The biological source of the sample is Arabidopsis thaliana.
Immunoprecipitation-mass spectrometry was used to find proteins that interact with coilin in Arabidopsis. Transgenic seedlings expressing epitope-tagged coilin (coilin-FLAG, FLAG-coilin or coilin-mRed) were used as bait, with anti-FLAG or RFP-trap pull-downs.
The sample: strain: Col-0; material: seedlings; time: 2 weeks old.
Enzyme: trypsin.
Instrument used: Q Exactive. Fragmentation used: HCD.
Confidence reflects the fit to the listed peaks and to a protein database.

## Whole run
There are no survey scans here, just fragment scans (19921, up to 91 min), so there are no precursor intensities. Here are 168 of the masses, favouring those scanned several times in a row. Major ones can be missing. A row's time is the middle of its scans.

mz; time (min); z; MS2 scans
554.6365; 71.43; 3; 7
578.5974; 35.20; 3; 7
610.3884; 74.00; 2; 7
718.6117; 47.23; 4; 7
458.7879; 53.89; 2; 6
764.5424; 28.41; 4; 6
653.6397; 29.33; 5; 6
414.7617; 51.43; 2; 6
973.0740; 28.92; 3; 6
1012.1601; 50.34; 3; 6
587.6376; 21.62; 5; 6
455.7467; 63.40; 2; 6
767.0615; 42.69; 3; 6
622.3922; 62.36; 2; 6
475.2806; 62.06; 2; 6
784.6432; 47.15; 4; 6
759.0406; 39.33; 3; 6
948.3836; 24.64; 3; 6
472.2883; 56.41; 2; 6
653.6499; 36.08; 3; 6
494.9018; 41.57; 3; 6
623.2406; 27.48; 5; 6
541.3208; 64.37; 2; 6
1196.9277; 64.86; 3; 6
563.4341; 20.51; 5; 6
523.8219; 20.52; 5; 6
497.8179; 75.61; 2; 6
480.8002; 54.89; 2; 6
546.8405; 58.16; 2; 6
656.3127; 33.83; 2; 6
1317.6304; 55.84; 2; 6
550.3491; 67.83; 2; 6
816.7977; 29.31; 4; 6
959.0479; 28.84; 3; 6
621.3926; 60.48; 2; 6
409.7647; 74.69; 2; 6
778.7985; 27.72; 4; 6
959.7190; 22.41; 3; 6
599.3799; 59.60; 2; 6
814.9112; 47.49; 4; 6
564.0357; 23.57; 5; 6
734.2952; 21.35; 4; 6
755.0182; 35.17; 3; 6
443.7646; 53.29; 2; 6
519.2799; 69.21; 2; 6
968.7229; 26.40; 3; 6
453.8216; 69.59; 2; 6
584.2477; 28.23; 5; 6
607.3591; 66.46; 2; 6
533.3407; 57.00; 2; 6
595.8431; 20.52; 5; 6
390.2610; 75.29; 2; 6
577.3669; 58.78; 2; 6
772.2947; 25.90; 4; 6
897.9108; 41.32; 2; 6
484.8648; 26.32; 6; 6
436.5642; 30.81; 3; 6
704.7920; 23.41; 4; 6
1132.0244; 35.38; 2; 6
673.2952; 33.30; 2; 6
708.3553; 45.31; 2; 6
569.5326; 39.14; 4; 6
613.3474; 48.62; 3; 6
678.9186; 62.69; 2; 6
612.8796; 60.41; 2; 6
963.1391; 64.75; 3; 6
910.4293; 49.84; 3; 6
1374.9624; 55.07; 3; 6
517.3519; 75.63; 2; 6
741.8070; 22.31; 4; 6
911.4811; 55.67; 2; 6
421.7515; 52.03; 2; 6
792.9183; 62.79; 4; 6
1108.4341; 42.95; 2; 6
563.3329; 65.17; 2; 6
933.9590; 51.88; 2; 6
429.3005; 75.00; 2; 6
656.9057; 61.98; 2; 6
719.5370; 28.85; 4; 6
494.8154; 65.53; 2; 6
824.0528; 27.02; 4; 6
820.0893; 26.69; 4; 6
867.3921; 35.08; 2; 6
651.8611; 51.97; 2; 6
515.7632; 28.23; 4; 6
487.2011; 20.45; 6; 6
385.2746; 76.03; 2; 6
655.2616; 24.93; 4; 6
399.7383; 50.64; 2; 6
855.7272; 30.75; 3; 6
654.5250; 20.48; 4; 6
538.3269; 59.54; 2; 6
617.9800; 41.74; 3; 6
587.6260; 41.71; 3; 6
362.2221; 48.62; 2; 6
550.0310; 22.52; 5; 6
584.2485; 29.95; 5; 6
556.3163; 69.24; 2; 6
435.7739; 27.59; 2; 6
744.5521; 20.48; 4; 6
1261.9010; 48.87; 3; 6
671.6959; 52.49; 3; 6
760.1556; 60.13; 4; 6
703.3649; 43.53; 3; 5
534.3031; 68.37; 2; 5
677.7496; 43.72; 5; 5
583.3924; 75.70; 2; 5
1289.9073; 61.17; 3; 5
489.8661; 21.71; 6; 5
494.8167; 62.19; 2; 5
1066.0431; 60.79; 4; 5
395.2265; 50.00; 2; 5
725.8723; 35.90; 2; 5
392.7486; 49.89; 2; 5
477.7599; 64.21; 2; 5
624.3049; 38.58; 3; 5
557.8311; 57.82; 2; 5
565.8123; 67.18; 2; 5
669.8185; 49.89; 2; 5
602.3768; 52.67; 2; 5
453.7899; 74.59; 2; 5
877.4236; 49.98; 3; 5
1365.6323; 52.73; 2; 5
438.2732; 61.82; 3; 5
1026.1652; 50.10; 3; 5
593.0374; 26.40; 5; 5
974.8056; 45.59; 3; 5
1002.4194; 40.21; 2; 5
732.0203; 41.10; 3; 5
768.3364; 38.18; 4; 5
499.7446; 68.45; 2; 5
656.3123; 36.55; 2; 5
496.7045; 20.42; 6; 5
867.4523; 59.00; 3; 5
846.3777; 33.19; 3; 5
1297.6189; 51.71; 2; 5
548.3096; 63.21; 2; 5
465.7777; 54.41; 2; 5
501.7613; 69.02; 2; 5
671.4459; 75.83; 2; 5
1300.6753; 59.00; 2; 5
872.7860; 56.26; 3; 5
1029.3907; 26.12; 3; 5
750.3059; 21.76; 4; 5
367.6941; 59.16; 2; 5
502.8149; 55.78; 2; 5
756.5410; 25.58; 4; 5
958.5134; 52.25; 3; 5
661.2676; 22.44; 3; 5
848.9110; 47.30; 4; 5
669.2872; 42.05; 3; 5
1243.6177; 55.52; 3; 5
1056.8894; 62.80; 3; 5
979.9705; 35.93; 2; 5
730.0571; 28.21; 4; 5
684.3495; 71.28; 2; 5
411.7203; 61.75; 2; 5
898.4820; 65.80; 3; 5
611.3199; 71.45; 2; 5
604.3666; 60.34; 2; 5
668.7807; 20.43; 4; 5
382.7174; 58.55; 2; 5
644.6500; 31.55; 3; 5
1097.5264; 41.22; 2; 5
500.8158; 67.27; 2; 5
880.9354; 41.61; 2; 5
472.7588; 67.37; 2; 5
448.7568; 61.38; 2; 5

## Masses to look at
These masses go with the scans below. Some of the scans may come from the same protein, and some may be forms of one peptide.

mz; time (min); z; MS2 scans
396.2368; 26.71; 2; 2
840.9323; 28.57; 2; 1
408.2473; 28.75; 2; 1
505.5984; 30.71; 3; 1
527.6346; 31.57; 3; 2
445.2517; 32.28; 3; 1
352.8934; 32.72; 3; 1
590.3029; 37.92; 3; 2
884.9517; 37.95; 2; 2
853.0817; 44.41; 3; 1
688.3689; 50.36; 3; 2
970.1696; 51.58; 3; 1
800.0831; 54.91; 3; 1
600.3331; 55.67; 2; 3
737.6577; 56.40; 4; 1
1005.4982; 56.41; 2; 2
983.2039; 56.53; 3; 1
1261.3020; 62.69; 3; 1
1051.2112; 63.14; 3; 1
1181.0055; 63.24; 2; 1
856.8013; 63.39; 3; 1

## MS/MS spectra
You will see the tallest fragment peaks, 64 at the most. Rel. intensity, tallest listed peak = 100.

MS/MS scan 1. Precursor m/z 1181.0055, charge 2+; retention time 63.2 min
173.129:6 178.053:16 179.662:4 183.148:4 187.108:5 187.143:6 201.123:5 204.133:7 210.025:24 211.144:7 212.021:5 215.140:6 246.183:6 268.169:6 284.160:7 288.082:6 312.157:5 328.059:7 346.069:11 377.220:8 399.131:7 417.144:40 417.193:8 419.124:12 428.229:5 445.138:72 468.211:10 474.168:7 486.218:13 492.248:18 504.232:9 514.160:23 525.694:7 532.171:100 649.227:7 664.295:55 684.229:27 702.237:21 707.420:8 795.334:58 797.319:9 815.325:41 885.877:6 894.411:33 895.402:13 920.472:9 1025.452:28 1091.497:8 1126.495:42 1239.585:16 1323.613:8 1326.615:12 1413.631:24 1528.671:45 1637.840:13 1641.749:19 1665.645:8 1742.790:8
Proposed sequence: C[+39.9949]SDVSSTIDSSLTMVMGDDMVK (confidence 70%)
Source protein: Glyceraldehyde-3-phosphate dehydrogenase GAPA2, chloroplastic (GAPA2, Q9LPW0), if the peptide is right
Fragment matches: internal-SL-CO (173.13), internal-VS (187.11), internal-TI-CO (187.14), internal-SL (201.12), internal-TI (215.14), y(2) (246.18), internal-GDD (288.08), b(3)-H2O (328.06), b(3) (346.07), y(3) (377.22), a(4) (417.14), internal-MGDD (419.12), b(4) (445.14), y(4) (492.25), b(5)-H2O (514.16), b(5) (532.17), y(6) (664.30), b(7)-H2O (702.24), y(7) (795.33), b(8)-H2O (815.33), y(8) (894.41), y(9) (1025.45), y(10) (1126.50), y(11) (1239.59), y(12) (1326.62), y(13) (1413.63), y(14) (1528.67), y(15) (1641.75), y(16) (1742.79)

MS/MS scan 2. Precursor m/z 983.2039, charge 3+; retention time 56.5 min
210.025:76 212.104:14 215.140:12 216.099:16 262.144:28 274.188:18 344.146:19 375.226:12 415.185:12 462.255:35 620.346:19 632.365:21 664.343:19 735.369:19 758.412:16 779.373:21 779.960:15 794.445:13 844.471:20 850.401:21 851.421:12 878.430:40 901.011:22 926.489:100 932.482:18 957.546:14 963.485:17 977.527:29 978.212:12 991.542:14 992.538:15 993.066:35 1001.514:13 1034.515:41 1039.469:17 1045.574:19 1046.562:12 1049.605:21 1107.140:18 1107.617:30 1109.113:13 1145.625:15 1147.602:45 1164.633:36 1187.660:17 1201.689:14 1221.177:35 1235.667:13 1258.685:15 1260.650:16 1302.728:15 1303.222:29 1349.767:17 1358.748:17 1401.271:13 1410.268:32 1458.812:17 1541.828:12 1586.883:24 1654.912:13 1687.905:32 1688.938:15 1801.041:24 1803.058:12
Proposed sequence: KSQYLDDIAILTGATVIREEVGLSLDK (confidence 99%)
Source protein: Chaperonin 60 subunit beta 1, chloroplastic (CPN60B1, P21240) (or a close relative)
Fragment matches: internal-LT (215.14), internal-SQ (216.10), y(2) (262.14), internal-LDD (344.15), y(3) (375.23), internal-DDIA (415.19), y(4) (462.26), b(5) (620.35), y(6) (632.37), b(6) (735.37), y(16)++ (844.47), b(7) (850.40), y(17)++ (901.01), y(18)++ (957.55), b(8) (963.49), precursor-NH3+++ (977.53), y(19)++ (993.07), b(9) (1034.52), y(20)++ (1049.61), y(21)++ (1107.14), b(20)++ (1109.11), y(10) (1145.63), b(10) (1147.60), y(22)++ (1164.63), y(23)++ (1221.18), y(11) (1258.69), y(24)++ (1302.73), y(24)++ M+1 (1303.22), b(26)++ (1401.27), y(26)++ (1410.27), y(13) (1458.81), y(15) (1586.88), y(16) (1687.91), y(17) (1801.04)

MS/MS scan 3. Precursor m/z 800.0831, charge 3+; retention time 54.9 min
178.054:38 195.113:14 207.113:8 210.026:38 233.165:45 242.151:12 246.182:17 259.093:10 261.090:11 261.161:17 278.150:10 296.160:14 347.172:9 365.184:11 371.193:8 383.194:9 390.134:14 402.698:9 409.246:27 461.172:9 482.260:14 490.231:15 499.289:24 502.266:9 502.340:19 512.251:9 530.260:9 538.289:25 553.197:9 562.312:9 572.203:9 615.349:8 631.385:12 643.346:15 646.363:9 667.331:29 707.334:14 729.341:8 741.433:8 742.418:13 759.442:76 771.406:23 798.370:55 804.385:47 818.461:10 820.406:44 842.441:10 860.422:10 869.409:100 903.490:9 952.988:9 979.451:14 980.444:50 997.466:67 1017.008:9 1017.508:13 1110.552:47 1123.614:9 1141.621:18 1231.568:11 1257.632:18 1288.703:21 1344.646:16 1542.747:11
Proposed sequence: FIKIEQPPTSFLQAMEEYVK (confidence 99%)
Source protein: Putative clathrin assembly protein At5g35200 (At5g35200, Q9LHS0)
Fragment matches: internal-PP (195.11), a(2) (233.17), internal-LQ (242.15), y(2) (246.18), internal-EE (259.09), internal-ME (261.09), b(2) (261.16), internal-PPT-H2O (278.15), internal-PPT (296.16), internal-IEQ (371.19), internal-PPTS (383.19), internal-MEE (390.13), y(3) (409.25), internal-AMEE (461.17), y(8)-H2O++ (490.23), internal-KIEQ (499.29), b(4) (502.34), internal-PPTSF (530.26), y(4) (538.29), internal-MEEY (553.20), b(10)-H2O++ (562.31), b(5) (631.39), internal-PPTSFL (643.35), y(5) (667.33), b(6)-H2O (741.43), b(6)-NH3 (742.42), b(6) (759.44), y(6) (798.37), y(14)++ (820.41), y(7) (869.41), y(8)-H2O (979.45), y(8)-NH3 (980.44), y(8) (997.47), y(9) (1110.55), b(10)-H2O (1123.61), b(10) (1141.62), y(10) (1257.63), b(11) (1288.70), y(11) (1344.65), y(13) (1542.75)

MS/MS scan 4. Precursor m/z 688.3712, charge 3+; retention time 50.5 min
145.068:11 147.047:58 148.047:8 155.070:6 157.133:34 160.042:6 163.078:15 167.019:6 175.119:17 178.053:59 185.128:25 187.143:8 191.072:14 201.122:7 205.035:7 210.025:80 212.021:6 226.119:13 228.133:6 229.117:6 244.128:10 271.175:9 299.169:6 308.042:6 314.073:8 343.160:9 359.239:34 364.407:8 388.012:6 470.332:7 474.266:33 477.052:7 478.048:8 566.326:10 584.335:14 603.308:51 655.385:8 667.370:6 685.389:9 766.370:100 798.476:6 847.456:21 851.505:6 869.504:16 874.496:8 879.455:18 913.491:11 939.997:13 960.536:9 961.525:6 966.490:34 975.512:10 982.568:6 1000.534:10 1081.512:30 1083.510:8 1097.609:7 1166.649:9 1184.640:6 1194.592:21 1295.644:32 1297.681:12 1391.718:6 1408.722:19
Proposed sequence: LAGGLDKLTLDSLYEDAIR (confidence 99%)
Source protein: Putative clathrin assembly protein At5g35200 (At5g35200, Q9LHS0)
Fragment matches: a(2) (157.13), y(1) (175.12), b(2) (185.13), internal-SL (201.12), internal-GGL (228.13), internal-LD (229.12), internal-DK (244.13), y(2)-NH3 (271.18), b(4) (299.17), internal-GGLD (343.16), y(3) (359.24), y(4) (474.27), y(5) (603.31), b(7) (655.39), y(6) (766.37), b(9)-H2O (851.51), b(9) (869.50), y(7) (879.46), y(17)++ (940.00), y(8) (966.49), y(18)++ (975.51), y(9) (1081.51), b(11) (1097.61), b(12)-H2O (1166.65), b(12) (1184.64), y(10) (1194.59), y(11) (1295.64), y(12)-NH3 (1391.72), y(12) (1408.72)

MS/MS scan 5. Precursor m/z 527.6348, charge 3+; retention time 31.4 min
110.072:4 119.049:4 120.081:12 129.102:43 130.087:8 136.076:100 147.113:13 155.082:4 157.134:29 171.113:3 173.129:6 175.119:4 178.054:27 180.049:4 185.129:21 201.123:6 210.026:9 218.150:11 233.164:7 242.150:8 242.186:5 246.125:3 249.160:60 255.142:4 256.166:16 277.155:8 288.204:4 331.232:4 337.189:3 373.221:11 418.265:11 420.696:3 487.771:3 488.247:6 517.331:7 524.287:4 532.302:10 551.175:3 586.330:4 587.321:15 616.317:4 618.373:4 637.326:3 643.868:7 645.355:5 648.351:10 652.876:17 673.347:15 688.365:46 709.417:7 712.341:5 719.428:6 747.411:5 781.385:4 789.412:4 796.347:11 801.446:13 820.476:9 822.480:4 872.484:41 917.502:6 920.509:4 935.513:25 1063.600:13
Proposed sequence: YLGAIKDTTTVSLAK (confidence 99%)
Source protein: Putative clathrin assembly protein At5g35200 (At5g35200, Q9LHS0)
Fragment matches: y(1)-H2O (129.10), y(1)-NH3 (130.09), imm(Y) (136.08), y(1) (147.11), internal-AI-CO (157.13), internal-LG (171.11), internal-AI (185.13), y(2)-NH3 (201.12), y(2) (218.15), internal-LGA (242.15), internal-IK (242.19), a(2) (249.16), b(2) (277.16), y(3) (331.23), y(4) (418.27), y(5) (517.33), y(10)++ (532.30), y(13)-H2O++ (643.87), y(13)++ (652.88), y(14)++ (709.42), y(7) (719.43), y(8) (820.48), y(9)-H2O (917.50), y(9) (935.51), y(10) (1063.60)

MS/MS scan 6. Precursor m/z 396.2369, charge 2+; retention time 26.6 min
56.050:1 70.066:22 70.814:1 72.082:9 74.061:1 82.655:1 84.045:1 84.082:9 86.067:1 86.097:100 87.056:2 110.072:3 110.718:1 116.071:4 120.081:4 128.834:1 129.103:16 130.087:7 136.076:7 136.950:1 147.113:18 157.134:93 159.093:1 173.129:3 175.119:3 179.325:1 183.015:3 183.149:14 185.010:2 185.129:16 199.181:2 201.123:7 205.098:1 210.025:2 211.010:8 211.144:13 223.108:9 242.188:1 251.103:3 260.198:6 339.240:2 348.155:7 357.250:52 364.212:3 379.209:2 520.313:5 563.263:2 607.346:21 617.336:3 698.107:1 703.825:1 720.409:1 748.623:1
Proposed sequence: ALSYPLK (confidence 99%)
Source protein: Chaperonin 60 subunit beta 1, chloroplastic (CPN60B1, P21240) (or a close relative)
Fragment matches: imm(P) (70.07), imm(K-NH3) (84.08), imm(L/I) (86.10), y(1)-H2O (129.10), y(1)-NH3 (130.09), imm(Y) (136.08), y(1) (147.11), a(2) (157.13), internal-LS-CO (173.13), internal-PL-CO (183.15), b(2) (185.13), internal-LS (201.12), internal-PL (211.14), internal-SY-CO (223.11), y(2)-H2O (242.19), internal-SY (251.10), y(2) (260.20), y(3)-H2O (339.24), internal-SYP (348.16), y(3) (357.25), y(4) (520.31), y(5) (607.35)

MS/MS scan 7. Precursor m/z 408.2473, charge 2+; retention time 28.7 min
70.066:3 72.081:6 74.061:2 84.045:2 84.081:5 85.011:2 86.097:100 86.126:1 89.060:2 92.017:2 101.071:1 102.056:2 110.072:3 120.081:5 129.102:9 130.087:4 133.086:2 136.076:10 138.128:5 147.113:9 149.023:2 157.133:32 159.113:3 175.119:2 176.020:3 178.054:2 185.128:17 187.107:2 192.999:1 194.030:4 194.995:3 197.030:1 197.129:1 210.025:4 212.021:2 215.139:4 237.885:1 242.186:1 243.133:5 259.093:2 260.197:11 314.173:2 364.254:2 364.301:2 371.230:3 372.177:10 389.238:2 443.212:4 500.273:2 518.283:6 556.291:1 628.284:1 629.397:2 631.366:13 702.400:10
Proposed sequence: LALEEIK (confidence 99%)
Source protein: Large ribosomal subunit protein uL3z (ARP1, P17094)
Fragment matches: imm(E-H2O) (84.05), imm(K-NH3) (84.08), imm(L/I) (86.10), imm(E) (102.06), y(1)-H2O (129.10), y(1)-NH3 (130.09), y(1) (147.11), a(2) (157.13), b(2) (185.13), internal-LE-CO (215.14), y(2)-H2O (242.19), internal-LE (243.13), internal-EE (259.09), y(2) (260.20), internal-ALE (314.17), y(3)-H2O (371.23), internal-LEE (372.18), y(3) (389.24), internal-ALEE (443.21), y(4)-H2O (500.27), y(4) (518.28), b(5) (556.29), y(5) (631.37), y(6) (702.40)

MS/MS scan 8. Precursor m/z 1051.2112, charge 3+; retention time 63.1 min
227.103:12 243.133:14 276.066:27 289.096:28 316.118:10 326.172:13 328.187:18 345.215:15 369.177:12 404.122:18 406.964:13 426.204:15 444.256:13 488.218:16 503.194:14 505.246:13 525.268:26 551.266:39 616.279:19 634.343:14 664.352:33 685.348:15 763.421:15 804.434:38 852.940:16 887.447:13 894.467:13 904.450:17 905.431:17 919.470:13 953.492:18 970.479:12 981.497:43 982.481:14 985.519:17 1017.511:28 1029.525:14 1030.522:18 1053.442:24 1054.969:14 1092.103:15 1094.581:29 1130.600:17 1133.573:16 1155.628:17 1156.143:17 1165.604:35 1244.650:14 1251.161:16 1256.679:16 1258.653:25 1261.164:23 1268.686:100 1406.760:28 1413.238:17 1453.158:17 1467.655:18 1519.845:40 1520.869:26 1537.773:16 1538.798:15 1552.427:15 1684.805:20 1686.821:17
Proposed sequence: VLDC[+57.0215]QPEGAAVQNHIIQLALSMVISESTK (confidence 90%)
Source protein: Putative clathrin assembly protein At5g35200 (At5g35200, Q9LHS0)
Fragment matches: b(3) (328.19), internal-DC[+57.0215]Q (404.12), b(4) (488.22), internal-PEGAAV (525.27), y(5) (551.27), b(5) (616.28), y(6) (664.35), y(7) (763.42), y(8) (894.47), y(9) (981.50), b(19)++ (1029.53), y(10) (1094.58), y(22)++ (1155.63), y(11) (1165.60), b(23)++ (1244.65), y(24)++ (1268.69), y(13) (1406.76), y(14) (1519.85)

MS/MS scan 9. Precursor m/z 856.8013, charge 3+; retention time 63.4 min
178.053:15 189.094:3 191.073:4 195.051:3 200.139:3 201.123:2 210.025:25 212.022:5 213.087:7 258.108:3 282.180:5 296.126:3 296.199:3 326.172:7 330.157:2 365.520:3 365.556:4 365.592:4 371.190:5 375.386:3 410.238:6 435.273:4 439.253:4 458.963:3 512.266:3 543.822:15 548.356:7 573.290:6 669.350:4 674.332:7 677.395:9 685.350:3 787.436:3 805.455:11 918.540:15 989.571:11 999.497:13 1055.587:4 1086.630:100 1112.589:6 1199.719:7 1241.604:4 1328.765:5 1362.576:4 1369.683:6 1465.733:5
Proposed sequence: TKDLDTPDLLEQLPALQELLFR (confidence 99%)
Source protein: Putative clathrin assembly protein At5g35200 (At5g35200, Q9LHS0)
Fragment matches: internal-PD (213.09), internal-EQ (258.11), internal-LPA (282.18), internal-PDL (326.17), internal-LEQ (371.19), internal-QLPA (410.24), y(3) (435.27), internal-PDLL (439.25), y(9)++ (543.82), y(4) (548.36), b(5) (573.29), b(6) (674.33), y(5) (677.40), b(12)++ (685.35), y(6)-H2O (787.44), y(6) (805.46), y(7) (918.54), y(8) (989.57), b(9) (999.50), y(9) (1086.63), b(10) (1112.59), y(10) (1199.72), b(11) (1241.60), b(12) (1369.68), b(13)-NH3 (1465.73)

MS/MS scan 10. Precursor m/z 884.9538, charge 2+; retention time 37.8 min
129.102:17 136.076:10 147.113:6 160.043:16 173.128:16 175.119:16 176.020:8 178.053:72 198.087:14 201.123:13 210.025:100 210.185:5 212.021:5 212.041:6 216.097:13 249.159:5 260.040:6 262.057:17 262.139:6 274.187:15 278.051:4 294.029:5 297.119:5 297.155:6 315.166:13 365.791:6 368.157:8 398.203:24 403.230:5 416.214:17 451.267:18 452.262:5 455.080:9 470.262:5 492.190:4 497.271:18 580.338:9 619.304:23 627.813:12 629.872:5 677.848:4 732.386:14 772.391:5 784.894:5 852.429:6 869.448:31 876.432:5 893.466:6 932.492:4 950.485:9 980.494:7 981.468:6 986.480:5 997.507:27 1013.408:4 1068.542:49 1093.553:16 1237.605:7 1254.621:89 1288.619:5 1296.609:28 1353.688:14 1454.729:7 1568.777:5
Proposed sequence: SLNTVWAQHLSEEVR (confidence 99%)
Source protein: Large ribosomal subunit protein uL3z (ARP1, P17094)
Fragment matches: a(2) (173.13), y(1) (175.12), internal-NT-H2O (198.09), b(2) (201.12), internal-NT (216.10), y(2) (274.19), b(3)-H2O (297.16), b(3) (315.17), b(4)-H2O (398.20), y(3) (403.23), b(4) (416.21), b(5)-H2O (497.27), y(5) (619.30), y(10)++ (627.81), y(6) (732.39), b(7) (772.39), y(13)++ (784.89), y(7) (869.45), precursor-NH3++ (876.43), y(8) (997.51), y(9) (1068.54), y(10)-NH3 (1237.61), y(10) (1254.62), y(11) (1353.69), y(12) (1454.73), y(13) (1568.78)

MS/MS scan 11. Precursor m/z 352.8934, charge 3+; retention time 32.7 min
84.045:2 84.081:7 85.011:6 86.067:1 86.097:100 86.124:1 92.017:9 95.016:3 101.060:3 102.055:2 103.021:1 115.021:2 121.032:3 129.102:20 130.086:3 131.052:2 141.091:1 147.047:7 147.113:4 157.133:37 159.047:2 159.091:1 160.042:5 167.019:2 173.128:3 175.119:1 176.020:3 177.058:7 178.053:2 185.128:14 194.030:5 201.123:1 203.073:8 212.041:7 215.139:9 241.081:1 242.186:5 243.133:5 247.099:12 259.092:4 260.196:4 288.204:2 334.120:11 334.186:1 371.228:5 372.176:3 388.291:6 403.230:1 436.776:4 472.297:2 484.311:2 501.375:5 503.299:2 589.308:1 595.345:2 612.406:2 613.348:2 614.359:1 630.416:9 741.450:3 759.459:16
Compared with scan 7, this peptide measures about 241.18 Da heavier. Shared peaks include that scan's b(2), y(1) and y(2). Moved by the same mass: that scan's y(3) to 630.42 (y(5) here), y(4) to 759.46 (y(6) here).
Proposed sequence: LALEEIKLK (confidence 99%)
Source protein: Large ribosomal subunit protein uL3z (ARP1, P17094)
Fragment matches: imm(E-H2O) (84.05), imm(K-NH3) (84.08), imm(L/I) (86.10), imm(E) (102.06), y(1)-H2O (129.10), y(1)-NH3 (130.09), y(1) (147.11), a(2) (157.13), b(2) (185.13), internal-LE-CO (215.14), internal-EE-H2O (241.08), y(2)-H2O (242.19), internal-LE (243.13), internal-EE (259.09), y(2) (260.20), y(6)-H2O++ (371.23), internal-LEE (372.18), y(3) (388.29), y(7)++ (436.78), y(8)++ (472.30), internal-EIKL (484.31), y(4) (501.38), y(5)-H2O (612.41), y(5) (630.42), y(6)-H2O (741.45), y(6) (759.46)

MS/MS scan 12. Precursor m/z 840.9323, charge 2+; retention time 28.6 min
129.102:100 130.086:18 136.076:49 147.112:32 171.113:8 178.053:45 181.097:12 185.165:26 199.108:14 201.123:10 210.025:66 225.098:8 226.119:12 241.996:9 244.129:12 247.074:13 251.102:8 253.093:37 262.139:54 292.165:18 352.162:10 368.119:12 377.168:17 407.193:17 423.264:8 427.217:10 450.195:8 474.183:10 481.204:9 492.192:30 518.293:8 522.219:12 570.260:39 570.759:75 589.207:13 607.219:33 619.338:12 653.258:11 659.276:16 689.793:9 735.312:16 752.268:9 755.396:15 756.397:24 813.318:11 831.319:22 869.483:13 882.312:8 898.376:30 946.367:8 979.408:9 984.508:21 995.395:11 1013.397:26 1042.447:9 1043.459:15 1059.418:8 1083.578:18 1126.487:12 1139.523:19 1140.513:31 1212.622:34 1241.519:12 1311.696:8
Proposed sequence: GNPTVEVDIHTSNGIK (confidence 99%)
Source protein: Bifunctional enolase 2/transcriptional activator (ENO2, P25696)
Fragment matches: y(1)-H2O (129.10), y(1)-NH3 (130.09), y(1) (147.11), b(4)-H2O (352.16), y(5) (518.29), y(6) (619.34), y(14)++ (755.40), y(7) (756.40), y(8) (869.48), y(9) (984.51), y(10) (1083.58), y(11) (1212.62), y(12) (1311.70)

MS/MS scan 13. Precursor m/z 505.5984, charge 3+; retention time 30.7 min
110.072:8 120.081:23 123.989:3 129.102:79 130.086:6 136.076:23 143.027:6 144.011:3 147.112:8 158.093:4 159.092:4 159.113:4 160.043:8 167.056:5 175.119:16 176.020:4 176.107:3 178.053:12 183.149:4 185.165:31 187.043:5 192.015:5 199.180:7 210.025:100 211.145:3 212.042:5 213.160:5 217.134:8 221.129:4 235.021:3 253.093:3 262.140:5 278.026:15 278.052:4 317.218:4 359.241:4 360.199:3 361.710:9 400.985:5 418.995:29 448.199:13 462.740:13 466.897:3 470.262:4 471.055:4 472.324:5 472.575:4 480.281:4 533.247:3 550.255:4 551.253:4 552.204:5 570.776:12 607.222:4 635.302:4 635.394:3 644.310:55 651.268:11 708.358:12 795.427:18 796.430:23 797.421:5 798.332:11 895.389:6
Proposed sequence: VKFTDSDRFIMR (confidence 99%)
Source protein: Small ribosomal subunit protein eS28x (RPS28C, P34789)
Fragment matches: imm(F) (120.08), y(1)-NH3 (158.09), y(1) (175.12), b(2)-NH3 (211.15), y(5)++ (361.71), y(7)++ (462.74), y(11)+++ (472.58), y(9)++ (570.78), y(10)-H2O++ (635.30), y(10)++ (644.31), y(11)++ (708.36)

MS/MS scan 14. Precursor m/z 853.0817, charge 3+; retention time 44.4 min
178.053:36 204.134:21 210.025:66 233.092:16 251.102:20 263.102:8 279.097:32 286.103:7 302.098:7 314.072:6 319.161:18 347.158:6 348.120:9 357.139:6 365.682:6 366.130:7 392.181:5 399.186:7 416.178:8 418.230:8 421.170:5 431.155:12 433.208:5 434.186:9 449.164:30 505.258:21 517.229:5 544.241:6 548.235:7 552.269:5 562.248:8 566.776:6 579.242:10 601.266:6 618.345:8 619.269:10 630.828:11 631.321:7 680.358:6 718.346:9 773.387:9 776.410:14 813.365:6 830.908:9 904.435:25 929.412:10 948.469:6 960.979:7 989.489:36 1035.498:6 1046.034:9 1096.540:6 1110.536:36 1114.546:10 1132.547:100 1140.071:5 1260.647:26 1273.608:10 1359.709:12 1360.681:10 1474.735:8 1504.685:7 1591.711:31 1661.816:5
Proposed sequence: YDSTLGIFDADVKPSGDSALSVDGK (confidence 99%)
Source protein: Glyceraldehyde-3-phosphate dehydrogenase GAPA2, chloroplastic (GAPA2, Q9LPW0)
Fragment matches: y(2) (204.13), a(2) (251.10), internal-FD (263.10), b(2) (279.10), internal-DAD (302.10), y(3) (319.16), b(3)-H2O (348.12), internal-PSGD (357.14), b(3) (366.13), y(4) (418.23), internal-GIFD (433.21), b(4)-H2O (449.16), y(5) (505.26), b(5)-H2O (562.25), y(12)++ (566.78), y(6) (618.35), b(6)-H2O (619.27), y(13)++ (630.83), y(14)++ (680.36), y(16)++ (773.39), y(8) (776.41), y(17)++ (830.91), y(18)++ (904.44), y(10) (948.47), y(19)++ (960.98), y(20)++ (989.49), y(11) (1035.50), y(21)++ (1046.03), y(12)-H2O (1114.55), y(12) (1132.55), y(23)++ (1140.07), y(13) (1260.65), y(14) (1359.71), y(15) (1474.74)

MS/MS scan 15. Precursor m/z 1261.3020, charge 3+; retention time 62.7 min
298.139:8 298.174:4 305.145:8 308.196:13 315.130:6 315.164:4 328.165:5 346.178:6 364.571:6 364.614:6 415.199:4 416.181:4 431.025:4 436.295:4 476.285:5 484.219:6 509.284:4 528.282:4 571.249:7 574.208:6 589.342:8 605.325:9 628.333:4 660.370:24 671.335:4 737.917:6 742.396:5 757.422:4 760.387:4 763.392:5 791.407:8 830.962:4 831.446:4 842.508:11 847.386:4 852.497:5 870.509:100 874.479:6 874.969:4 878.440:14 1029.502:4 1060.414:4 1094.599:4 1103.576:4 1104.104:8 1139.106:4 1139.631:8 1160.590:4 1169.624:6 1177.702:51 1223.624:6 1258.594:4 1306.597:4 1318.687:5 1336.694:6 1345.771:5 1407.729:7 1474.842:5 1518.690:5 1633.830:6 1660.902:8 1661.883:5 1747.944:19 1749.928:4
Proposed sequence: KPTVYAPLPPLPAEWSPFTLASDDGGAATAAGDLVSGAA (confidence 90%)
Source protein: Large ribosomal subunit protein cL38 (PSRP6, Q9FKP0)
Fragment matches: internal-PAE (298.14), internal-PTV (298.17), y(4) (305.15), internal-PLP (308.20), internal-AAGD (315.13), internal-AATA (315.16), internal-PFT-H2O (328.17), internal-PFT (346.18), internal-PPLPA (476.29), internal-PAEW (484.22), internal-PAEWS (571.25), b(5) (589.34), b(6) (660.37), y(8)-H2O (671.34), b(14)++ (737.92), b(7) (757.42), y(9) (760.39), b(15)++ (830.96), a(8) (842.51), b(8)-H2O (852.50), b(8) (870.51), b(16)++ (874.48), b(20)-H2O++ (1094.60), b(21)++ (1139.11), b(11) (1177.70), b(13) (1345.77), b(14) (1474.84), b(15) (1660.90), b(16) (1747.94)

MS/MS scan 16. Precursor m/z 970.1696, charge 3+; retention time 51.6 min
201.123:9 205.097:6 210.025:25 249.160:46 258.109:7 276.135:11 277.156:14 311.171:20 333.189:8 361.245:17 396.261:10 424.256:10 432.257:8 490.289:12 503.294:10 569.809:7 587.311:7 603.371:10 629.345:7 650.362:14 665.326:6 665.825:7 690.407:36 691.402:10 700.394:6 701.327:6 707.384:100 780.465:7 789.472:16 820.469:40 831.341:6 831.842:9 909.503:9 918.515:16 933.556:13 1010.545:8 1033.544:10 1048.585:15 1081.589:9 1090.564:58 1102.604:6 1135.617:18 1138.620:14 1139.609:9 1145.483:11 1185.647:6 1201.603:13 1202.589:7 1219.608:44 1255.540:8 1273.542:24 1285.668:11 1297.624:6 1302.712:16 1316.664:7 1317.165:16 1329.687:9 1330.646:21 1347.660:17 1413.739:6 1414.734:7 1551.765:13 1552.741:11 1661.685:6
Proposed sequence: YLPVNIKDIETAGFQEGDEVSLETLK (confidence 99%)
Source protein: Large ribosomal subunit protein uL15c (RPL15, P25873)
Fragment matches: internal-SL (201.12), internal-GF (205.10), a(2) (249.16), internal-QE (258.11), internal-FQ (276.14), b(2) (277.16), internal-PVN (311.17), y(3) (361.25), internal-LPVN (424.26), y(4) (490.29), b(5) (587.31), y(5) (603.37), y(12)-H2O++ (665.33), y(12)-NH3++ (665.83), y(6) (690.41), b(6) (700.39), y(7) (789.47), y(8) (918.52), y(9) (1033.54), y(10) (1090.56), b(10) (1185.65), y(11)-H2O (1201.60), y(11)-NH3 (1202.59), y(11) (1219.61), y(24)++ (1316.66), y(24)++ M+1 (1317.17), y(12)-NH3 (1330.65), y(12) (1347.66), b(13) (1414.73), y(14) (1551.77)

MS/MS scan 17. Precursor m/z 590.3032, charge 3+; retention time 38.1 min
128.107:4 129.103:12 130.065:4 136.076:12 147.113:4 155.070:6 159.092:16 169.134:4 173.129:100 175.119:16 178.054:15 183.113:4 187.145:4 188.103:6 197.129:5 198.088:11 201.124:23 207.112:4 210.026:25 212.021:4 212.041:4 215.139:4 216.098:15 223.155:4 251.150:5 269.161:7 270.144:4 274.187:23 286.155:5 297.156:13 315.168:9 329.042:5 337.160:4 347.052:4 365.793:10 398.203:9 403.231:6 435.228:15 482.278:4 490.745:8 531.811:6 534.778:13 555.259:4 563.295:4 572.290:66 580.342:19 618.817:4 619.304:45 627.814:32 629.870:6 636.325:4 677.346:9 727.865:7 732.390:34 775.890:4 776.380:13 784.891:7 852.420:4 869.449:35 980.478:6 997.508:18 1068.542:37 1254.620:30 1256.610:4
The same neutral mass as scan 10, at another charge and at about the same time. The peaks in common include that scan's y(5), y(6), y(7), y(8), y(9), y(10), y(10)++ and y(13)++.
Proposed sequence: SLNTVWAQHLSEEVR (confidence 99%)
Source protein: Large ribosomal subunit protein uL3z (ARP1, P17094)
Fragment matches: imm(W) (159.09), a(2) (173.13), y(1) (175.12), b(2)-H2O (183.11), internal-NT-CO (188.10), internal-NT-H2O (198.09), b(2) (201.12), internal-NT (216.10), internal-HL-CO (223.16), internal-HL (251.15), y(2) (274.19), internal-VW (286.16), b(3)-H2O (297.16), b(3) (315.17), internal-AQH (337.16), b(4)-H2O (398.20), y(3) (403.23), y(7)++ (435.23), y(8)-NH3++ (490.75), y(9)++ (534.78), y(10)-H2O++ (618.82), y(5) (619.30), y(10)++ (627.81), y(11)++ (677.35), y(6) (732.39), y(13)-H2O++ (775.89), y(13)-NH3++ (776.38), y(13)++ (784.89), y(7)-NH3 (852.42), y(7) (869.45), y(8)-NH3 (980.48), y(8) (997.51), y(9) (1068.54), y(10) (1254.62)

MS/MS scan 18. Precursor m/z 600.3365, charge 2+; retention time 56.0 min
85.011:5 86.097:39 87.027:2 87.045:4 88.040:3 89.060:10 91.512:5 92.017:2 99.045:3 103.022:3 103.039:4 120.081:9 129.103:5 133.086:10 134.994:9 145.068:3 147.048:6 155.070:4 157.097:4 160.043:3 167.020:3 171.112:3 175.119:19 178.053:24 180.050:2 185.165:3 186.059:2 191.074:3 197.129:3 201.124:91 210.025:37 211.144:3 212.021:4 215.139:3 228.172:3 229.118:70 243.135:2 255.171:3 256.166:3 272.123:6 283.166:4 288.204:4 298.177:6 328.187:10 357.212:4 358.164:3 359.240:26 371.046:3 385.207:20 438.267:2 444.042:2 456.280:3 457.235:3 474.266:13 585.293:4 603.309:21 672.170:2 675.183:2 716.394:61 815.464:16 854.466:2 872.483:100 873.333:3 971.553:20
Proposed sequence: DLVGVLEDAIR (confidence 99%)
Source protein: Chaperonin 60 subunit beta 1, chloroplastic (CPN60B1, P21240) (or a close relative)
Fragment matches: imm(L/I) (86.10), a(1) (88.04), internal-VG-CO (129.10), internal-VG (157.10), y(1) (175.12), a(2) (201.12), internal-LE-CO (215.14), b(2) (229.12), internal-LE (243.14), internal-VGV (256.17), y(2) (288.20), b(3) (328.19), a(4) (357.21), internal-LED (358.16), y(3) (359.24), b(4) (385.21), y(4) (474.27), y(5)-H2O (585.29), y(5) (603.31), y(6) (716.39), y(7) (815.46), y(8)-H2O (854.47), y(8) (872.48), y(9) (971.55)

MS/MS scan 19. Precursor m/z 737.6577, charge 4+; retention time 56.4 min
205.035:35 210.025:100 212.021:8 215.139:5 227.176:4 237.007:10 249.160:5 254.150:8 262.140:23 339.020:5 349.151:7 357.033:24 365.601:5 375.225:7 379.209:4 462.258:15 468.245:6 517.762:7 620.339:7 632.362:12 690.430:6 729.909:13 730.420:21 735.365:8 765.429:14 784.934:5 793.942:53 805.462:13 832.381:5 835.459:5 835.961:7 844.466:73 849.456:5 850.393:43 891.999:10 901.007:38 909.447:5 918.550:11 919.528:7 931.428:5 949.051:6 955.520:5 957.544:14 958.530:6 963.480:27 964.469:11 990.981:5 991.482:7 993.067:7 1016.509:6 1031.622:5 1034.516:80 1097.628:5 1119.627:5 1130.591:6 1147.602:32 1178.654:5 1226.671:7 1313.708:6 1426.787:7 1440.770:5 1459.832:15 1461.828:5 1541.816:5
Same neutral mass as scan 2, at another charge and at about the same time. Recurring here: scan 2's y(2), y(3), y(4), y(6), y(16)++, y(17)++, y(18)++ and y(19)++.
Proposed sequence: KSQYLDDIAILTGATVIREEVGLSLDK (confidence 99%)
Source protein: Chaperonin 60 subunit beta 1, chloroplastic (CPN60B1, P21240) (or a close relative)
Fragment matches: internal-LT (215.14), internal-IL (227.18), y(2) (262.14), y(3) (375.23), y(4) (462.26), b(9)++ (517.76), b(5) (620.34), y(6) (632.36), y(13)++ (729.91), b(6) (735.37), y(14)++ (765.43), y(15)-H2O++ (784.93), y(15)++ (793.94), b(7)-H2O (832.38), y(16)-H2O++ (835.46), y(16)-H2O++ M+1 (835.96), y(16)++ (844.47), b(7) (850.39), y(17)-H2O++ (892.00), y(17)++ (901.01), y(18)++ (957.54), b(8) (963.48), y(19)++ (993.07), b(9)-H2O (1016.51), b(9) (1034.52), b(10) (1147.60)

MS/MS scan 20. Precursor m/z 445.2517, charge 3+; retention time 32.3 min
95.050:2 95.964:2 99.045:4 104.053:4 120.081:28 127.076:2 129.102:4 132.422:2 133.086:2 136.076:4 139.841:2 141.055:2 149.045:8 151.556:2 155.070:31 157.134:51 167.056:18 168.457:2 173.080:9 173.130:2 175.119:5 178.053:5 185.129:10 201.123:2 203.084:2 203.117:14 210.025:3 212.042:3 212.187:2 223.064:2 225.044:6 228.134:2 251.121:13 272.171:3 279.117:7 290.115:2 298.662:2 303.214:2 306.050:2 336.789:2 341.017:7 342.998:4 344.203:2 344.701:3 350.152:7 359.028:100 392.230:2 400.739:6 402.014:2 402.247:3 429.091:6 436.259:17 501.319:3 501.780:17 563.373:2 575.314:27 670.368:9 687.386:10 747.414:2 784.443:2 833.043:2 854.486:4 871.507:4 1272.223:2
Proposed sequence: AIFMAISATRPR (confidence 99%)
Source protein: Putative clathrin assembly protein At5g35200 (At5g35200, Q9LHS0)
Fragment matches: imm(M) (104.05), imm(F) (120.08), a(2) (157.13), y(1) (175.12), b(2) (185.13), y(2) (272.17), y(6)++ (344.20), internal-FMA (350.15), y(7)-NH3++ (392.23), y(7)++ (400.74), y(8)++ (436.26), y(9)++ (501.78), y(10)++ (575.31), y(6)-NH3 (670.37), y(6) (687.39), y(8)-NH3 (854.49), y(8) (871.51)

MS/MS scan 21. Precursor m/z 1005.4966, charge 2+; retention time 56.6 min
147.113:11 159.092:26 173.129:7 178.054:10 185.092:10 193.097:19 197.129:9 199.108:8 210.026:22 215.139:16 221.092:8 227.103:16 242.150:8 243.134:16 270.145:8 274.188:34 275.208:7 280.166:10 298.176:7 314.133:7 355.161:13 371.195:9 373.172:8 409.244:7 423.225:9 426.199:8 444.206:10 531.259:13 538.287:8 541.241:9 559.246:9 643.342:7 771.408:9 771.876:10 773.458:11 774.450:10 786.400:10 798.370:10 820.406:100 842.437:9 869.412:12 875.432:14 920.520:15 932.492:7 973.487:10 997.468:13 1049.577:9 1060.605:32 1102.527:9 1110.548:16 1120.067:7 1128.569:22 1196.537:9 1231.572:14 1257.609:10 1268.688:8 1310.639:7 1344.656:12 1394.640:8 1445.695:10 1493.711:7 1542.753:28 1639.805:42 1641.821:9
Relative to scan 3, this peptide measures about 388.25 Da lighter. Shared peaks include that scan's y(6), y(7), y(8), y(9), y(10), y(11), y(13) and y(14)++. Shifted by that mass: scan 3's b(5) to 243.13 (b(2) here), b(6) to 371.20 (b(3) here).
Proposed sequence: IEQPPTSFLQAMEEYVK (confidence 99%)
Source protein: Putative clathrin assembly protein At5g35200 (At5g35200, Q9LHS0)
Fragment matches: y(1) (147.11), a(2) (215.14), b(2) (243.13), internal-EQP (355.16), b(3) (371.20), y(3) (409.24), y(4) (538.29), internal-PPTSFL (643.34), y(13)++ (771.88), y(6) (798.37), y(14)++ (820.41), y(7) (869.41), y(15)-H2O++ (875.43), y(8) (997.47), y(9) (1110.55), y(10) (1257.61), y(11) (1344.66), y(12) (1445.70), y(13) (1542.75), y(14) (1639.81)

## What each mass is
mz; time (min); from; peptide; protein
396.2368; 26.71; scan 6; ALSYPLK; CPN60B1 (or a close relative)
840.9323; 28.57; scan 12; GNPTVEVDIHTSNGIK; ENO2
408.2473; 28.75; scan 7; LALEEIK; ARP1
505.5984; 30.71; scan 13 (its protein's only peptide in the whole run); VKFTDSDRFIMR; RPS28C (rests on one peptide)
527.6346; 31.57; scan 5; YLGAIKDTTTVSLAK; At5g35200
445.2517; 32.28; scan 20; AIFMAISATRPR; At5g35200
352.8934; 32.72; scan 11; LALEEIKLK; ARP1
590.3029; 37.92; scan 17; SLNTVWAQHLSEEVR; ARP1
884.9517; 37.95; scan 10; SLNTVWAQHLSEEVR; ARP1
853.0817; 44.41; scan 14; YDSTLGIFDADVKPSGDSALSVDGK; GAPA2
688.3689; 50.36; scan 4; LAGGLDKLTLDSLYEDAIR; At5g35200
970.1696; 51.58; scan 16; YLPVNIKDIETAGFQEGDEVSLETLK; RPL15
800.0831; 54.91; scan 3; FIKIEQPPTSFLQAMEEYVK; At5g35200
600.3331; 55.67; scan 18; DLVGVLEDAIR; CPN60B1 (or a close relative)
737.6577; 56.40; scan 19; KSQYLDDIAILTGATVIREEVGLSLDK; CPN60B1 (or a close relative)
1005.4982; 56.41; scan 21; IEQPPTSFLQAMEEYVK; At5g35200
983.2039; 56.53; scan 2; KSQYLDDIAILTGATVIREEVGLSLDK; CPN60B1 (or a close relative)
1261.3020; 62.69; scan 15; KPTVYAPLPPLPAEWSPFTLASDDGGAATAAGDLVSGAA; PSRP6
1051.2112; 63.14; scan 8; VLDC[+57.0215]QPEGAAVQNHIIQLALSMVISESTK; At5g35200
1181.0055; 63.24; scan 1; C[+39.9949]SDVSSTIDSSLTMVMGDDMVK (uncertain); GAPA2, if the peptide is right
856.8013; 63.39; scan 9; TKDLDTPDLLEQLPALQELLFR; At5g35200

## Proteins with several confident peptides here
- Scans 2, 6, 18 and 19: 3 peptides of Chaperonin 60 subunit beta 1, chloroplastic (CPN60B1, P21240). These scans cover residues 286-296, 339-365 and 502-508 of its 600 residues. Each could also come from a close relative.
- Scans 3, 4, 5, 8, 9, 20 and 21: 7 peptides of Putative clathrin assembly protein At5g35200 (At5g35200, Q9LHS0). These scans cover residues 14-28, 58-69, 173-223, 282-301 and 425-443 of its 544 residues.
- Scans 7, 10, 11 and 17: 3 peptides of Large ribosomal subunit protein uL3z (ARP1, P17094). These scans cover residues 101-115 and 353-361 of its 389 residues.